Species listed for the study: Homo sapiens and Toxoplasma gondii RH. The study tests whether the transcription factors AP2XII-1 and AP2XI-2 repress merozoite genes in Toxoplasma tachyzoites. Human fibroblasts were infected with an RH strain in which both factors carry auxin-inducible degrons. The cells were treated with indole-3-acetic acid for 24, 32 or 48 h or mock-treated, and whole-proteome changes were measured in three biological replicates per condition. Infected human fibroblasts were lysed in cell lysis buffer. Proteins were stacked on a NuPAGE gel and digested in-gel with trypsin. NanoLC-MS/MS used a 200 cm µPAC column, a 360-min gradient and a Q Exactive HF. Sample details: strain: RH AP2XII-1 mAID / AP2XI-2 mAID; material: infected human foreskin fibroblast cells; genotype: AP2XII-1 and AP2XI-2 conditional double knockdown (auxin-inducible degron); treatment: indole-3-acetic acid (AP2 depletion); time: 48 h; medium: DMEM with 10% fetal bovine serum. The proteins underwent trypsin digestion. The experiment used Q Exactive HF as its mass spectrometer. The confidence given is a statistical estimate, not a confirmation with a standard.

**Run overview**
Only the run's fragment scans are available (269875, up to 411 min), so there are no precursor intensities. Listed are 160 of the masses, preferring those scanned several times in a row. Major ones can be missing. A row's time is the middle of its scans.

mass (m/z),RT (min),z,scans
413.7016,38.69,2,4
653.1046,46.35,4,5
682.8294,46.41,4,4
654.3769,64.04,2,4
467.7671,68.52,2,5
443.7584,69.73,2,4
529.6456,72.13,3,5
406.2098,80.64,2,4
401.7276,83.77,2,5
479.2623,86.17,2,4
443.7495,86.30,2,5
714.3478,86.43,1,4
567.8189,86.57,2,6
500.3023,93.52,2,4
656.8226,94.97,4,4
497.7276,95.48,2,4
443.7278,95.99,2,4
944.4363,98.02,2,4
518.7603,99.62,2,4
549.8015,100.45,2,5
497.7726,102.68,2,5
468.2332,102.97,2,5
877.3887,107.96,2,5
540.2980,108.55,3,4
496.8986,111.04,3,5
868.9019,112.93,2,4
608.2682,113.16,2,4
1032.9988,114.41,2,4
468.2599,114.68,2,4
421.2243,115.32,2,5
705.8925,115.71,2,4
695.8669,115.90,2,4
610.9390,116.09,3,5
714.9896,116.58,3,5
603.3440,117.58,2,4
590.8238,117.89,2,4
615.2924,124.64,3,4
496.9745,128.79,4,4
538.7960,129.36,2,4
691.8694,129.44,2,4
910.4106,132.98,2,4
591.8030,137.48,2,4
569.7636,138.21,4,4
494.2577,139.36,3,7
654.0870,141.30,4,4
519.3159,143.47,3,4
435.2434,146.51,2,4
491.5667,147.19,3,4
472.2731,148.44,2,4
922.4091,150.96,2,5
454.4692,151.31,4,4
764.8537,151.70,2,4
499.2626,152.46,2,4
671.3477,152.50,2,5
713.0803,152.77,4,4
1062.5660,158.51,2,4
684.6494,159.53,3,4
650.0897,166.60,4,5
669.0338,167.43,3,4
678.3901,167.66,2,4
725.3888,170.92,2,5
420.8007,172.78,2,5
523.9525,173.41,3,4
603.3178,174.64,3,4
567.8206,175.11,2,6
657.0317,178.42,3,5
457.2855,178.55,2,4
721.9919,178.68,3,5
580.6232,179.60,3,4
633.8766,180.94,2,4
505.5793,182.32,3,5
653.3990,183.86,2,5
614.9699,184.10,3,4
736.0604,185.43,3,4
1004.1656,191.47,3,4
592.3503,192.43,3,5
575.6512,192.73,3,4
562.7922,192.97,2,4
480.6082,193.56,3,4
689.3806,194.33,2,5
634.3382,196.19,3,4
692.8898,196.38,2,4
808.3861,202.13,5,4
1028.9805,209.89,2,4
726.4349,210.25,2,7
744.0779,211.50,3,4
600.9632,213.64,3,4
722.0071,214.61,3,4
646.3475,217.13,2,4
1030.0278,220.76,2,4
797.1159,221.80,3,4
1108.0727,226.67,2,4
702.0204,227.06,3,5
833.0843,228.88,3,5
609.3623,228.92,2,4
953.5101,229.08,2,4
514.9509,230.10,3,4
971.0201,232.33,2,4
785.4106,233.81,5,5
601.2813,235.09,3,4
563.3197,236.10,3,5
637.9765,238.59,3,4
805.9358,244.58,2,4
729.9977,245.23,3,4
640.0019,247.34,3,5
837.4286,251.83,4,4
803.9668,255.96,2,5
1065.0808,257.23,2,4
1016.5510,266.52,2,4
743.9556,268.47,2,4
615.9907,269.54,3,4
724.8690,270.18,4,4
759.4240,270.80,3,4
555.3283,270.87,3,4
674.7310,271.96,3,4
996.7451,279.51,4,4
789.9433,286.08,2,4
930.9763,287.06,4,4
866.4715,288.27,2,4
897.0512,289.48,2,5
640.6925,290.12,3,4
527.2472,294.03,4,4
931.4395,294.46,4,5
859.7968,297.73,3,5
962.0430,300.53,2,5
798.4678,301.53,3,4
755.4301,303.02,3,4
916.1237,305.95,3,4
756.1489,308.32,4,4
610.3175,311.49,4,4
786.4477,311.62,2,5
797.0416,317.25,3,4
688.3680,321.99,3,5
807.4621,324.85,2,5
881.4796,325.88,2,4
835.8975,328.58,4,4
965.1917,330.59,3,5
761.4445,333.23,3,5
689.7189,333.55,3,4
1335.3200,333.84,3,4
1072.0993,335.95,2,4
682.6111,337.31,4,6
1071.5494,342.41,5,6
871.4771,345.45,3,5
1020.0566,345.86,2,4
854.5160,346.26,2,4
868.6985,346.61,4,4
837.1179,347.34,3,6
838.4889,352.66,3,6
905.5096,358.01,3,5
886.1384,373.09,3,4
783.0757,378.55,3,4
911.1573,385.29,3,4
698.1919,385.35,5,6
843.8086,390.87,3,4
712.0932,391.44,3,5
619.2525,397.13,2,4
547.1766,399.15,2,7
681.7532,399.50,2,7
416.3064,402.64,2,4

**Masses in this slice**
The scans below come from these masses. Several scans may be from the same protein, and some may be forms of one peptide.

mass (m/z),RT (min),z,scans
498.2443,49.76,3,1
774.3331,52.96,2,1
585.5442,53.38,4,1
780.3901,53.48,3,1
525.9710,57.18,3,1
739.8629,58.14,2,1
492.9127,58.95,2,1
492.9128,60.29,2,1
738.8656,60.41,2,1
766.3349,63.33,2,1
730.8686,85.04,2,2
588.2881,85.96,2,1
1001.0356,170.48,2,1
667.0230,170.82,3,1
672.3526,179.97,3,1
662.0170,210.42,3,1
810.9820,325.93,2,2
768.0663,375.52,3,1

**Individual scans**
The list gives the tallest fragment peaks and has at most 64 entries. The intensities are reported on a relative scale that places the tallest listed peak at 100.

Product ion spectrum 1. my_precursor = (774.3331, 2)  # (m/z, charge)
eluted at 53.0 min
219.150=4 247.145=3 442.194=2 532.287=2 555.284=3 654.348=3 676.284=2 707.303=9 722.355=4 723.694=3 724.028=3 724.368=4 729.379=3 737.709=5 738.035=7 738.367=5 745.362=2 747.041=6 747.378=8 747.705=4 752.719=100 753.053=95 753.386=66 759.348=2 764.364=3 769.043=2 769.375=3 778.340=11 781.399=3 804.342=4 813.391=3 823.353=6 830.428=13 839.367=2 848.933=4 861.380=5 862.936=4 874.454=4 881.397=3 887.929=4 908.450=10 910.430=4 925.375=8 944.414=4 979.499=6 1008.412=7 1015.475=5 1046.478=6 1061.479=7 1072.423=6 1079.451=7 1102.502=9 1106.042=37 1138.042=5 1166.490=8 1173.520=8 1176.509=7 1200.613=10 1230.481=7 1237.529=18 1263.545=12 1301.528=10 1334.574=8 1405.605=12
Matched peaks: 219.15: a2, 247.15: b2, 707.30: y6, 778.34: y7, 823.35: b8-H2O, 861.38: y8-CH4SO, 925.38: y8, 1008.41: y9-CH4SO, 1079.45: y10-CH4SO, 1166.49: y11-CH4SO, 1230.48: y11, 1301.53: y12
Proposed peptides:
1. FVASAM[+15.9949]M[+15.9949]AGC[+57.0215]DDLK [fairly high]

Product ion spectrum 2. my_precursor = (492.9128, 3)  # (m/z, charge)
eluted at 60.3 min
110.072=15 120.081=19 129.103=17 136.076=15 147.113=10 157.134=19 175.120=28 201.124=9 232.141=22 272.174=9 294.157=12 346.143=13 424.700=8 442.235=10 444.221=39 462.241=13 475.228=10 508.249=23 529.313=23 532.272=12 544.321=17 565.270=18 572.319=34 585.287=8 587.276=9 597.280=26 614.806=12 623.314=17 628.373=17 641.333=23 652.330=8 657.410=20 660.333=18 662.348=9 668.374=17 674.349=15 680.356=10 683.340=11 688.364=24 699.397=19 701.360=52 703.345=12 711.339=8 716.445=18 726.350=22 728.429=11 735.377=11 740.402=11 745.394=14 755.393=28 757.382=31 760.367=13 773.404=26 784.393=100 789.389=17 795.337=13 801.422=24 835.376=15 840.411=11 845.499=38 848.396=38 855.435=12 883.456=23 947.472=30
Matched peaks: 157.13: a2, 175.12: y1, 232.14: y2, 346.14: int. VDM, 424.70: y7++, 444.22: y4, 508.25: b9-H2O++, 572.32: y5, 701.36: y6, 703.35: y12++, 784.39: y7-CH4SO, 848.40: y7, 947.47: y8
Proposed peptides:
1. AIVDMVM[+15.9949]EKPDGR [high]

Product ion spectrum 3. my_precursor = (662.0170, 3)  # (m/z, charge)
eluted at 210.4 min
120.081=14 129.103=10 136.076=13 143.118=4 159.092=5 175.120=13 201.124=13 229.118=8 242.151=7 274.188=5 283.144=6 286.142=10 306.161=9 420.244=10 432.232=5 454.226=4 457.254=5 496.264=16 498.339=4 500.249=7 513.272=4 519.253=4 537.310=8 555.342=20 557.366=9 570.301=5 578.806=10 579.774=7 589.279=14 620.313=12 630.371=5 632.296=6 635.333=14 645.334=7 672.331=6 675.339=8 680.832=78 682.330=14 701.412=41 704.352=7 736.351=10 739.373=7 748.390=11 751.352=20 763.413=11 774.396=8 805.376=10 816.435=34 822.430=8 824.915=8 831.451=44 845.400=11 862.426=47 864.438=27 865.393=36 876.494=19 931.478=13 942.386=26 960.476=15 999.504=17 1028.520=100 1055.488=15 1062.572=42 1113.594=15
Matched peaks: 159.09: Imm-W, 175.12: y1, 201.12: a2, 229.12: b2, 274.19: y2, 286.14: b3, 570.30: y10-NH3++, 578.81: y10++, 630.37: y5, 701.41: y6, 816.44: y7, 931.48: y8, 1028.52: y9
Proposed peptides:
1. DLGMQIGLKPDN[+0.9840]AWGIVR [high]

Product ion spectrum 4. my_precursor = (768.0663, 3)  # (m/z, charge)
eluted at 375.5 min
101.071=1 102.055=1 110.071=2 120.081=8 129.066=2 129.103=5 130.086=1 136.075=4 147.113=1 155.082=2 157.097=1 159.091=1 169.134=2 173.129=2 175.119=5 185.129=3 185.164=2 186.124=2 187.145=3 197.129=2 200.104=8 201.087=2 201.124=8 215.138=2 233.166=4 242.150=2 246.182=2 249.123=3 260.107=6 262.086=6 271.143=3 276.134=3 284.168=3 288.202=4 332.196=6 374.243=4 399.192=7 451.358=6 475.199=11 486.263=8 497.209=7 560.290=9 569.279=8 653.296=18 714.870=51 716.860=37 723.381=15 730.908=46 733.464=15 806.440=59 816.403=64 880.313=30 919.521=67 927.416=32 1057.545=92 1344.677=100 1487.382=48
Matched peaks: 101.07: a2, 102.06: Imm-E, 110.07: Imm-H, 120.08: Imm-F, 129.07: b2, 129.10: y1-H2O, 130.09: y1-NH3, 147.11: y1, 200.10: b3, 271.14: int. AAQ, 284.17: y2, 332.20: int. AFL, 399.19: b5, 560.29: y4, 816.40: y7, 927.42: y8-NH3, 1057.55: y9, 1344.68: y12
Proposed peptides:
1. GAAQAFLAEVSSLLQGAQFEHK [fairly high]

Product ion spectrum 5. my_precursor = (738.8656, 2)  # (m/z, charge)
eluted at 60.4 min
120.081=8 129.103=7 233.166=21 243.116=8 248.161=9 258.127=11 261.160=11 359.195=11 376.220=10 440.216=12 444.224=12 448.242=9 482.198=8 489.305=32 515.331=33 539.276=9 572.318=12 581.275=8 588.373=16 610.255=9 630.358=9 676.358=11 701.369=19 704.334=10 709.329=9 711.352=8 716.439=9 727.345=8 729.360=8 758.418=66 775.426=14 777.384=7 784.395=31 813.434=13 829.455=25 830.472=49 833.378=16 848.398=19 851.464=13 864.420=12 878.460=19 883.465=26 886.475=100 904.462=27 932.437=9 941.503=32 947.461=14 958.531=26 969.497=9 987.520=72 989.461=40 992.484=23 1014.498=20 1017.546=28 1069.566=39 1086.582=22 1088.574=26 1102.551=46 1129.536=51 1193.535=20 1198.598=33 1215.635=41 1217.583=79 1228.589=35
The same neutral mass as scan 2, at another charge and at about the same time. The peaks in common include scan 2's y4, y5, y7 and y8.
Matched peaks: 444.22: y4, 572.32: y5, 784.40: y7-CH4SO, 848.40: y7, 883.47: y8-CH4SO, 947.46: y8, 1129.54: y10-CH4SO, 1193.54: y10
Proposed peptides:
1. AIVDMVM[+15.9949]EKPDGR [fairly high]
Probable co-eluting peptide: SNGQALEVEVTAEK/2 at m/z 737.87, with 448.24: y4, 676.36: y6, 775.43: y7, 904.46: y8, 1017.55: y9

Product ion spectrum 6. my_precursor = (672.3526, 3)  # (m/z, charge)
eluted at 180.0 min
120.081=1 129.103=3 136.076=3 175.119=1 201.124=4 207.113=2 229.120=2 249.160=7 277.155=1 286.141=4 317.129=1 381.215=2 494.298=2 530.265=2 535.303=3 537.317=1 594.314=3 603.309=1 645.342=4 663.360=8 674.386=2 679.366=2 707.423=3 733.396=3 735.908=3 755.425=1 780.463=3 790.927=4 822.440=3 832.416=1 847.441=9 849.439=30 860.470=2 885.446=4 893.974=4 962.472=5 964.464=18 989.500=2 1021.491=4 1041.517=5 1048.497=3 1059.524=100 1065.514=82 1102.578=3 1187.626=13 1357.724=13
Against scan 3, the neutral mass is about 31.01 Da heavier. The peaks in common include scan 3's b2, b3 and y1. Moved by the same mass, divided by the ion's charge: scan 3's y7 to 847.44, y8 to 962.47, y9 to 1059.52, y10++ to 594.31.
Matched peaks: 175.12: y1, 201.12: a2, 229.12: b2, 286.14: b3, 317.13: int. GMQ, 530.27: y9++, 594.31: y10++, 645.34: y5-NH3, 679.37: y12++, 733.40: y6, 735.91: y13++, 790.93: y14-H2O++, 847.44: y7, 893.97: y16++, 962.47: y8, 1041.52: y9-H2O, 1059.52: y9, 1187.63: y10, 1357.72: y12
Proposed peptides:
1. DLGMQIGLKPDNAW[+31.9898]GIVR [fairly high]

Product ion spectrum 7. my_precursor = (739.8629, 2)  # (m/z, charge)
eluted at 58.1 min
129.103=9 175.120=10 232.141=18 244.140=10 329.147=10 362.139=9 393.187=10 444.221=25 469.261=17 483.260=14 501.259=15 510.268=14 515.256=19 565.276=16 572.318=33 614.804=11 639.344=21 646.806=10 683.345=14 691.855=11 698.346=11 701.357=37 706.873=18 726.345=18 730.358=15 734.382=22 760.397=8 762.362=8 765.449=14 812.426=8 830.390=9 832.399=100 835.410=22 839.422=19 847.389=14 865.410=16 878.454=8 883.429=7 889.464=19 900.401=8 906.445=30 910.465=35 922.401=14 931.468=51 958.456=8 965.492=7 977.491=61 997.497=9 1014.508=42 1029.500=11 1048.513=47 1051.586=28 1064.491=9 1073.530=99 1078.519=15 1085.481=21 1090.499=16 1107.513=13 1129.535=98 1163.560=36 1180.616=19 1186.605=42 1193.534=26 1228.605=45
Matched peaks: 175.12: y1, 232.14: y2, 362.14: int. VDM[+15.9949], 444.22: y4, 572.32: y5, 614.80: y11-CH4SO++, 646.81: y11++, 683.35: y6-H2O, 701.36: y6, 730.36: p-NH3++, 832.40: y7, 931.47: y8, 1014.51: y9-CH4SO, 1129.54: y10-CH4SO, 1193.53: y10, 1228.61: y11-CH4SO
Proposed peptides:
1. AIVDM[+15.9949]VMEKPDGR as its M+2 isotope [fairly high]

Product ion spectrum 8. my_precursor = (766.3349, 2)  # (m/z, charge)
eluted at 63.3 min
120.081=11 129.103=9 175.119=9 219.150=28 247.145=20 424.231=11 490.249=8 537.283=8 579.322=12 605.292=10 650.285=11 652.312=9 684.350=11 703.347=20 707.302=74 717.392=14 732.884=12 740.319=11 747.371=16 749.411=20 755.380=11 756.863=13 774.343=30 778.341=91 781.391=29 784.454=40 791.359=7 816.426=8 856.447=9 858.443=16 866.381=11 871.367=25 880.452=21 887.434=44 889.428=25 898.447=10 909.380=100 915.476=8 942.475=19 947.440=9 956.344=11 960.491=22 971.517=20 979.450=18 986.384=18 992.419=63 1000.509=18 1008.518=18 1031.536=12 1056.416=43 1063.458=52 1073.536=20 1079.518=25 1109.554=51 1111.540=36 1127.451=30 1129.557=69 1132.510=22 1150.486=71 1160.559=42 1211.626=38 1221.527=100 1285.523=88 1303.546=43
Compared with scan 1, the neutral mass is about 16.00 Da lighter. Shared peaks include scan 1's b2, y6 and y7. Moved by the same mass: scan 1's y8 to 909.38, y12 to 1285.52.
Matched peaks: 120.08: Imm-F, 129.10: y1-H2O, 219.15: a2, 247.15: b2, 490.25: y4, 650.29: y5, 707.30: y6, 778.34: y7, 909.38: y8, 992.42: y9-CH4SO, 1056.42: y9, 1063.46: y10-CH4SO, 1127.45: y10, 1150.49: y11-CH4SO, 1221.53: y12-CH4SO, 1285.52: y12
Proposed peptides:
1. FVASAM[+15.9949]MAGC[+57.0215]DDLK [high]

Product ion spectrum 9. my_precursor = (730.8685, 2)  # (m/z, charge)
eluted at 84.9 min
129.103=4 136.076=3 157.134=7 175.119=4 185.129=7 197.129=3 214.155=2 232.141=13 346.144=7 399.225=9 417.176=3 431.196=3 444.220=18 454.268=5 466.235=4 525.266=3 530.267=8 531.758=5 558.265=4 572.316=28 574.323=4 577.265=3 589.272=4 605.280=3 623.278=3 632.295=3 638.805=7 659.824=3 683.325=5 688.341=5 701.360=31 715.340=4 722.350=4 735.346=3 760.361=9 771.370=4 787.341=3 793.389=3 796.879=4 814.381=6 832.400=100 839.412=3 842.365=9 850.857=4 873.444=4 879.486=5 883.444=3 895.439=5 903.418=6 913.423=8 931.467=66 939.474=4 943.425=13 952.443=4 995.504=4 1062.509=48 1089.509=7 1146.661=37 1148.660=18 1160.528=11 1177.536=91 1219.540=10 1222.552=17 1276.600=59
Relative to scan 2, the neutral mass is about 15.99 Da lighter. Recurring here: that scan's y1, y2, y4, y5 and y6. Shifted by that mass: scan 2's y7 to 832.40, y8 to 931.47.
Matched peaks: 157.13: a2, 175.12: y1, 185.13: b2, 232.14: y2, 346.14: int. VDM, 399.23: b4, 444.22: y4, 466.24: y8++, 530.27: b5, 531.76: y9++, 572.32: y5, 589.27: y10++, 638.81: y11++, 701.36: y6, 722.35: p-NH3++, 814.38: y7-H2O, 832.40: y7, 931.47: y8, 1062.51: y9, 1177.54: y10, 1276.60: y11
Proposed peptides:
1. AIVDMVMEKPDGR [high]

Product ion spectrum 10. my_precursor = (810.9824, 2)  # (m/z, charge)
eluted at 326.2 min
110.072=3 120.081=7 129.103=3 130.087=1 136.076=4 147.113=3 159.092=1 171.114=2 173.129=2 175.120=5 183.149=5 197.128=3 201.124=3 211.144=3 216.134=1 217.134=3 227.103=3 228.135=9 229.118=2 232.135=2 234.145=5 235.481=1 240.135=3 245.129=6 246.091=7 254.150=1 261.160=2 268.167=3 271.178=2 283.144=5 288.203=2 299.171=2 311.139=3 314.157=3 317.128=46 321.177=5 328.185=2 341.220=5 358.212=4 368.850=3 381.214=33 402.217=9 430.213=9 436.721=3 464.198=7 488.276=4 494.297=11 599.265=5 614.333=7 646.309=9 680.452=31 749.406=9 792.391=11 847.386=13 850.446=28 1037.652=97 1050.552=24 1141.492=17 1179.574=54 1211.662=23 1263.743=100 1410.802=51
Matched peaks: 120.08: Imm-F, 175.12: y1, 183.15: a2, 197.13: int. PV, 211.14: b2, 217.13: int. PF-CO, 227.10: int. PE, 245.13: int. PF, 261.16: int. FL, 271.18: y2-NH3, 288.20: y2, 358.21: b3, 680.45: y6, 1037.65: y9, 1263.74: y11, 1410.80: y12
Proposed peptides:
1. LPFPEPFLPVPVLR [fairly high]

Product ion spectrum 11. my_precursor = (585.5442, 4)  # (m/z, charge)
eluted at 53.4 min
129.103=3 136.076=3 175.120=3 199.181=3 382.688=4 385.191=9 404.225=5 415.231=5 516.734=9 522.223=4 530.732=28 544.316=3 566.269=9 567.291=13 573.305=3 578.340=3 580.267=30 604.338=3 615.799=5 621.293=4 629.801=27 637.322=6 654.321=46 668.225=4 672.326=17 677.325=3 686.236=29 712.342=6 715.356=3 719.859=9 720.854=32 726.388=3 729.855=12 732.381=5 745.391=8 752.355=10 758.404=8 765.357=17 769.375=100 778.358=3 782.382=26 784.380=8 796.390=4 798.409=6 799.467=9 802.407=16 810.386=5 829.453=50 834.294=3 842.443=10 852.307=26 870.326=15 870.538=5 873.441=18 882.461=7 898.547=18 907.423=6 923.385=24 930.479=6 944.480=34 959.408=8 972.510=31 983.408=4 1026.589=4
Matched peaks: 136.08: Imm-Y, 175.12: y1, 382.69: y6-H2O++, 404.23: y3, 522.22: b9-NH3++, 530.73: b9++, 567.29: y4, 580.27: b10++, 621.29: b11-NH3++, 629.80: b11++, 654.32: y5, 720.85: b13-H2O++, 729.86: b13++, 765.36: y6-NH3, 782.38: y6
Proposed peptides:
1. KANNDNEHHVVLSVQSYQTR [high]

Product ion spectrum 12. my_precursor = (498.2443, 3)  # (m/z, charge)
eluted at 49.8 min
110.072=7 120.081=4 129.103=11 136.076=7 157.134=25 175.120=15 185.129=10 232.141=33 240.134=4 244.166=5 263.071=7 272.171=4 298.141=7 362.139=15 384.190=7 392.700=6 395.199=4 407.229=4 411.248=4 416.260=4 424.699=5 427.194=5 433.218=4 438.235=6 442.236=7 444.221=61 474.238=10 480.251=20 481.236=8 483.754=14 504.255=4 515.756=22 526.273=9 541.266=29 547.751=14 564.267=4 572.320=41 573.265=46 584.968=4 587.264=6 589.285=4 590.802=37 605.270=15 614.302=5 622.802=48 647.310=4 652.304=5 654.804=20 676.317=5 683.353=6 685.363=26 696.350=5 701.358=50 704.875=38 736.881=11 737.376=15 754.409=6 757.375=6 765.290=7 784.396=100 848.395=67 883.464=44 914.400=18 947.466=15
Relative to scan 5, the neutral mass is about 15.99 Da heavier. Recurring here: scan 5's y4, y5, y7 and y8.
Matched peaks: 157.13: a2, 175.12: y1, 185.13: b2, 232.14: y2, 362.14: int. VDM[+15.9949], 392.70: y7-CH4SO++, 424.70: y7++, 427.19: y4-NH3, 442.24: y8-CH4SO++, 444.22: y4, 474.24: y8++, 515.76: y9-CH4SO++, 547.75: y9++, 572.32: y5, 573.27: y10-CH4SO++, 605.27: y10++, 622.80: y11-CH4SO++, 654.80: y11++, 683.35: y6-H2O, 701.36: y6, 784.40: y7-CH4SO, 848.40: y7, 883.46: y8-CH4SO, 947.47: y8
Proposed peptides:
1. AIVDM[+15.9949]VM[+15.9949]EKPDGR [high]

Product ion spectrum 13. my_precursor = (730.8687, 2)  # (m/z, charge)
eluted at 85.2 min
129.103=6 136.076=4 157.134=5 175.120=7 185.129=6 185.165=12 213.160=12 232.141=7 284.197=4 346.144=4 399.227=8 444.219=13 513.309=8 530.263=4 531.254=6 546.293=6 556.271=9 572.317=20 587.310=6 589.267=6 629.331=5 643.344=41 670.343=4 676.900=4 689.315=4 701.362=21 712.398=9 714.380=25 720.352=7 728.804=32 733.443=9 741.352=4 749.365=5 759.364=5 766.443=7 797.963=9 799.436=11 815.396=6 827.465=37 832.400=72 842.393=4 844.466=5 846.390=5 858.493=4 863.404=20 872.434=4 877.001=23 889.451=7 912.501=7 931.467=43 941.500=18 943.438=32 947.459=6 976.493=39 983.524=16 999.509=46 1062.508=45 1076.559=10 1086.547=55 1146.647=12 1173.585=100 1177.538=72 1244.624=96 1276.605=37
Same precursor as scan 9 and at about the same time. Recurring here: that scan's y5, y6, y7, y8, y9, y10, y10++ and y11.
Matched peaks: 157.13: a2, 175.12: y1, 185.13: b2, 232.14: y2, 284.20: b3, 346.14: int. VDM, 399.23: b4, 444.22: y4, 530.26: b5, 572.32: y5, 589.27: y10++, 629.33: b6, 701.36: y6, 832.40: y7, 931.47: y8, 999.51: b9-H2O, 1062.51: y9, 1177.54: y10, 1276.61: y11
Proposed peptides:
1. AIVDMVMEKPDGR [high]

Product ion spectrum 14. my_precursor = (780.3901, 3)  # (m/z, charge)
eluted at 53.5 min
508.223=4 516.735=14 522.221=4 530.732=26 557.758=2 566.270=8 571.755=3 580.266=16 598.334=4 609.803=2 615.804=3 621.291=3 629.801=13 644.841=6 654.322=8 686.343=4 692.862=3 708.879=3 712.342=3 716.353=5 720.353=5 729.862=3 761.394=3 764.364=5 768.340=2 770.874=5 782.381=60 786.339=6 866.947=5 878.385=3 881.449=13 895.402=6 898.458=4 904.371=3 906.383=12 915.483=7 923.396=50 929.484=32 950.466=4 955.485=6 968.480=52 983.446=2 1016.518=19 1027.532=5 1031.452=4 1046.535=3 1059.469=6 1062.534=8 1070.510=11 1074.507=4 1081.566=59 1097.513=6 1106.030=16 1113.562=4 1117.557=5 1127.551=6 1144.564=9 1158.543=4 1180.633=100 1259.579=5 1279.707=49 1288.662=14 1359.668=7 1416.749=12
Same neutral mass as scan 11, in a different charge state and at about the same time. Shared peaks include scan 11's b9++, b10++, b11++, b13++, y5 and y6.
Matched peaks: 522.22: b9-NH3++, 530.73: b9++, 571.76: b10-NH3++, 580.27: b10++, 621.29: b11-NH3++, 629.80: b11++, 654.32: y5, 686.34: b12++, 708.88: y12++, 729.86: b13++, 764.36: y6-H2O, 770.87: b14-NH3++, 782.38: y6, 786.34: b7, 881.45: y7, 895.40: a8, 923.40: b8, 950.47: y8-H2O, 968.48: y8, 1070.51: y18++, 1074.51: b19-NH3++, 1081.57: y9, 1097.51: y19-NH3++, 1106.03: y19++, 1180.63: y10, 1279.71: y11, 1416.75: y12
Proposed peptides:
1. KANNDNEHHVVLSVQSYQTR [high]
Probable co-eluting peptide: AQSQQSPSFPASAPR/2 at m/z 779.89, with 598.33: y6, 929.48: y9, 1016.52: y10, 1359.67: y13

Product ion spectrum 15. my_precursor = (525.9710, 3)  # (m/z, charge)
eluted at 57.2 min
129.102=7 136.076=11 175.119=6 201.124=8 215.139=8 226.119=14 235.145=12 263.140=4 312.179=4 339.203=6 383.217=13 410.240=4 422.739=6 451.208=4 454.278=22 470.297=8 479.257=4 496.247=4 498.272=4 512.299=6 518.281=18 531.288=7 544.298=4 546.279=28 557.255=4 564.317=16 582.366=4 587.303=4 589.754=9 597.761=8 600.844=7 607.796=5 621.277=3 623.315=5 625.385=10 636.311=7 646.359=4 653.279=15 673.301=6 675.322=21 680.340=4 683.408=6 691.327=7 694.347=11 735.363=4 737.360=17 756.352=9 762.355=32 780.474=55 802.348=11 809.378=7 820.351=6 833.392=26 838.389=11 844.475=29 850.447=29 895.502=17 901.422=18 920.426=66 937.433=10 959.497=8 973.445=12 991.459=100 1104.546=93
Matched peaks: 136.08: Imm-Y, 175.12: y1, 235.15: a2, 263.14: b2, 422.74: y7++, 454.28: y4-CH4SO, 512.30: y9-CH4SO++, 518.28: y4, 544.30: y9++, 600.84: y10++, 780.47: y7-CH4SO, 844.48: y7, 895.50: y8-CH4SO, 959.50: y8
Proposed peptides:
1. YVLLKDPTKPVM[+15.9949]R [fairly high]
Probable co-eluting peptide: LEPQIASASEYAHR/3 at m/z 524.60, with 312.18: y2, 383.22: y3, 546.28: y4, 675.32: y5, 762.36: y6, 833.39: y7, 920.43: y8, 991.46: y9, 1104.55: y10

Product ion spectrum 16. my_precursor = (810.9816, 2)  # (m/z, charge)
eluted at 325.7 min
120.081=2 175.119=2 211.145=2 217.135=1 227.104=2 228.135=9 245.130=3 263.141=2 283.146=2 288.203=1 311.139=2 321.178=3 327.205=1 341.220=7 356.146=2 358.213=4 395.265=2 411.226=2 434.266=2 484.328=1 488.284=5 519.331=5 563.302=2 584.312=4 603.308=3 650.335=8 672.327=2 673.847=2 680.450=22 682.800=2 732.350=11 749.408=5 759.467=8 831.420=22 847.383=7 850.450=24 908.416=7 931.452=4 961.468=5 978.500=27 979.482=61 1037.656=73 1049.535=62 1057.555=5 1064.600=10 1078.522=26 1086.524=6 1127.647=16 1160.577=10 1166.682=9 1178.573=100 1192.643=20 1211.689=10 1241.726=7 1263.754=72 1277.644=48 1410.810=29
Same precursor as scan 10. The peaks in common include scan 10's b2, b3, y1, y2, y6, y9, y11 and y12.
Matched peaks: 120.08: Imm-F, 175.12: y1, 211.15: b2, 288.20: y2, 358.21: b3, 484.33: y4, 519.33: y9++, 584.31: b5, 680.45: y6, 1037.66: y9, 1166.68: y10, 1263.75: y11, 1410.81: y12
Proposed peptides:
1. LPFPEPFLPVPVLR [high]
Probable co-eluting peptide: LNLVEAFVEDAELR/2 at m/z 809.43, with 228.14: b2, 341.22: b3, 488.28: y4, 603.31: y5, 732.35: y6, 831.42: y7, 978.50: y8, 1049.54: y9, 1178.57: y10, 1277.64: y11

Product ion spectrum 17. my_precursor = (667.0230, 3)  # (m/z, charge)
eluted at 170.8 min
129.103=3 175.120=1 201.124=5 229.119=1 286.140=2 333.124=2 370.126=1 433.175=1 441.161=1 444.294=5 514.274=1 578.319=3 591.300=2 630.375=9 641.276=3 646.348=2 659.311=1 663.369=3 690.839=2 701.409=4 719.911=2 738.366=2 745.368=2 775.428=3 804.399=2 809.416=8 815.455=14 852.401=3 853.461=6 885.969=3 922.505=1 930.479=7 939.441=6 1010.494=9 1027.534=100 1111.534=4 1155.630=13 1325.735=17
Relative to scan 3, the neutral mass is about 15.02 Da heavier. Recurring here: that scan's b2, b3, y1, y5 and y6.
Matched peaks: 175.12: y1, 201.12: a2, 229.12: b2, 286.14: b3, 333.12: int. GM[+15.9949]Q, 433.18: b4, 444.29: y4, 514.27: y9++, 578.32: y10++, 630.38: y5, 663.37: y12++, 701.41: y6, 719.91: y13++, 775.43: y14-NH3++, 815.46: y7, 885.97: y16++, 930.48: y8, 1027.53: y9, 1155.63: y10, 1325.74: y12
Proposed peptides:
1. DLGM[+15.9949]QIGLKPDNAWGIVR [high]

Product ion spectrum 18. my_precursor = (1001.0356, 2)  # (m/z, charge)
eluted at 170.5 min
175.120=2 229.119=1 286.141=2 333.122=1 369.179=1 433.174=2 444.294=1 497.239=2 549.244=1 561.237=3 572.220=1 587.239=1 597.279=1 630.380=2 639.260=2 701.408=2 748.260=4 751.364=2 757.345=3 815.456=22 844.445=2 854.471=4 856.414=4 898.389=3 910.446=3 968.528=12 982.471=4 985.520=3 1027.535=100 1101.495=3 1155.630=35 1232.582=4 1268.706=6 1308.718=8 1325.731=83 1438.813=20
Matched peaks: 175.12: y1, 229.12: b2, 286.14: b3, 333.12: int. GM[+15.9949]Q, 369.18: b4-CH4SO, 433.17: b4, 444.29: y4, 497.24: b5-CH4SO, 561.24: b5, 630.38: y5, 701.41: y6, 815.46: y7, 1027.54: y9, 1155.63: y10, 1268.71: y11, 1308.72: y12-NH3, 1325.73: y12, 1438.81: y13
Proposed peptides:
1. DLGM[+15.9949]QIGLKPDNAWGIVR as its M+2 isotope [high]

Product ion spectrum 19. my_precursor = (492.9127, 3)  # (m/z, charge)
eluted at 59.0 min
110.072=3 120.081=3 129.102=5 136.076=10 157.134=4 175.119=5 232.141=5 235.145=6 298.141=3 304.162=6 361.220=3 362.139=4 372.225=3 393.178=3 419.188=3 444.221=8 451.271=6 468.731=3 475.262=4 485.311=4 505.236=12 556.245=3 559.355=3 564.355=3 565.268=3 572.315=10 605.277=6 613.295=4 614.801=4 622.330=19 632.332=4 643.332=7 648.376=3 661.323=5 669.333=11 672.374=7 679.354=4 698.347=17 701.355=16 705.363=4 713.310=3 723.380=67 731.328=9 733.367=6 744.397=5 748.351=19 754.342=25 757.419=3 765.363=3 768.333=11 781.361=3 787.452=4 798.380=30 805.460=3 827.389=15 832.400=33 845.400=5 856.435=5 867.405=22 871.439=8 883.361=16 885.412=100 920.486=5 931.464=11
Same precursor as scan 2. A modification may sit on another residue here, which would move the fragments between the two sites. Shared peaks include scan 2's y1, y2, y4, y5 and y6.
Matched peaks: 157.13: a2, 175.12: y1, 232.14: y2, 444.22: y4, 572.32: y5, 701.36: y6, 832.40: y7, 931.46: y8
Proposed peptides:
1. AIVDM[+15.9949]VMEKPDGR [fairly high]

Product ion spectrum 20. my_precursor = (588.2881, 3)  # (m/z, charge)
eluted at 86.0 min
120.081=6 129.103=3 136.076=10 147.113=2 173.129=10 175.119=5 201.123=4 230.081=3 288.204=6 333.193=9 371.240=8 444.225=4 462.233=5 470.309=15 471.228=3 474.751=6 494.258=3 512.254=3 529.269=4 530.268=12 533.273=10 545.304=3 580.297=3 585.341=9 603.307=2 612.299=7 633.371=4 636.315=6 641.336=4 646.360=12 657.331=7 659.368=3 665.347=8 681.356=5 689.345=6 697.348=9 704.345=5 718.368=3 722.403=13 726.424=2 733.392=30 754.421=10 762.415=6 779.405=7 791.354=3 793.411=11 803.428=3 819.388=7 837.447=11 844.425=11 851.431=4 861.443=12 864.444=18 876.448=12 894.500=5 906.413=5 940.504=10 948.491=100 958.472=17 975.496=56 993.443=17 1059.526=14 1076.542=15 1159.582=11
Matched peaks: no ion series assigned
Proposed peptides: unassigned
Several fragments fit a peptide of similar m/z: SLNQSLAEWK/2 at m/z 588.31, with 147.11: y1, 201.12: b2, 333.19: y2, 462.23: y3, 533.27: y4, 646.36: y5, 733.39: y6, 861.44: y7, 975.50: y8

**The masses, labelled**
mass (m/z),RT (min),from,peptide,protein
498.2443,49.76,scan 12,AIVDM[+15.9949]VM[+15.9949]EKPDGR,Putative eukaryotic translation initiation factor 3 subunit 7 (A0A7J6KD95)
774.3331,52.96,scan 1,FVASAM[+15.9949]M[+15.9949]AGC[+57.0215]DDLK,Putative eukaryotic translation initiation factor 3 subunit 7 (A0A7J6KD95)
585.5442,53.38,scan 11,KANNDNEHHVVLSVQSYQTR,Putative eukaryotic translation initiation factor 3 subunit 7 (A0A7J6KD95)
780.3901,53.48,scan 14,KANNDNEHHVVLSVQSYQTR,Putative eukaryotic translation initiation factor 3 subunit 7 (A0A7J6KD95)
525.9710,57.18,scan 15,YVLLKDPTKPVM[+15.9949]R,Putative eukaryotic translation initiation factor 3 subunit 7 (A0A7J6KD95)
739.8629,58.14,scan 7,AIVDM[+15.9949]VMEKPDGR as its M+2 isotope,Putative eukaryotic translation initiation factor 3 subunit 7 (A0A7J6KD95)
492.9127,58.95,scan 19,AIVDM[+15.9949]VMEKPDGR,Putative eukaryotic translation initiation factor 3 subunit 7 (A0A7J6KD95)
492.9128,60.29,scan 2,AIVDMVM[+15.9949]EKPDGR,Putative eukaryotic translation initiation factor 3 subunit 7 (A0A7J6KD95)
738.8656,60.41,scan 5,AIVDMVM[+15.9949]EKPDGR,Putative eukaryotic translation initiation factor 3 subunit 7 (A0A7J6KD95)
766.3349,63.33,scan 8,FVASAM[+15.9949]MAGC[+57.0215]DDLK,Putative eukaryotic translation initiation factor 3 subunit 7 (A0A7J6KD95)
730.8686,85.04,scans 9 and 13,AIVDMVMEKPDGR,Putative eukaryotic translation initiation factor 3 subunit 7 (A0A7J6KD95)
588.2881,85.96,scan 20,unassigned,-
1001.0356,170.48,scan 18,DLGM[+15.9949]QIGLKPDNAWGIVR as its M+2 isotope,Putative eukaryotic translation initiation factor 3 subunit 7 (A0A7J6KD95)
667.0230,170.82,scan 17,DLGM[+15.9949]QIGLKPDNAWGIVR,Putative eukaryotic translation initiation factor 3 subunit 7 (A0A7J6KD95)
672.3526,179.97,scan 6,DLGMQIGLKPDNAW[+31.9898]GIVR,Putative eukaryotic translation initiation factor 3 subunit 7 (A0A7J6KD95)
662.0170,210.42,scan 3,DLGMQIGLKPDN[+0.9840]AWGIVR,Putative eukaryotic translation initiation factor 3 subunit 7 (A0A7J6KD95)
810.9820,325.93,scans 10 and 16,LPFPEPFLPVPVLR,POPLD (NUC188) domain-containing protein (V4ZDJ4)
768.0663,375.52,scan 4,GAAQAFLAEVSSLLQGAQFEHK,POPLD (NUC188) domain-containing protein (V4ZDJ4)

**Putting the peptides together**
- Scans 1, 2, 3, 5, 6, 7, 8, 9, 11, 12, 13, 14, 15, 17, 18 and 19: 5 peptides of Putative eukaryotic translation initiation factor 3 subunit 7 (TGRH88_009250, A0A7J6KD95, Toxoplasma gondii). These scans cover residues 866-879 and 886-949 of its 2203 residues.
- Scans 4, 10 and 16: 2 peptides of POPLD (NUC188) domain-containing protein (TGVEG_254730, V4ZDJ4, Toxoplasma gondii). These scans cover residues 1211-1224 and 1293-1314 of its 1757 residues.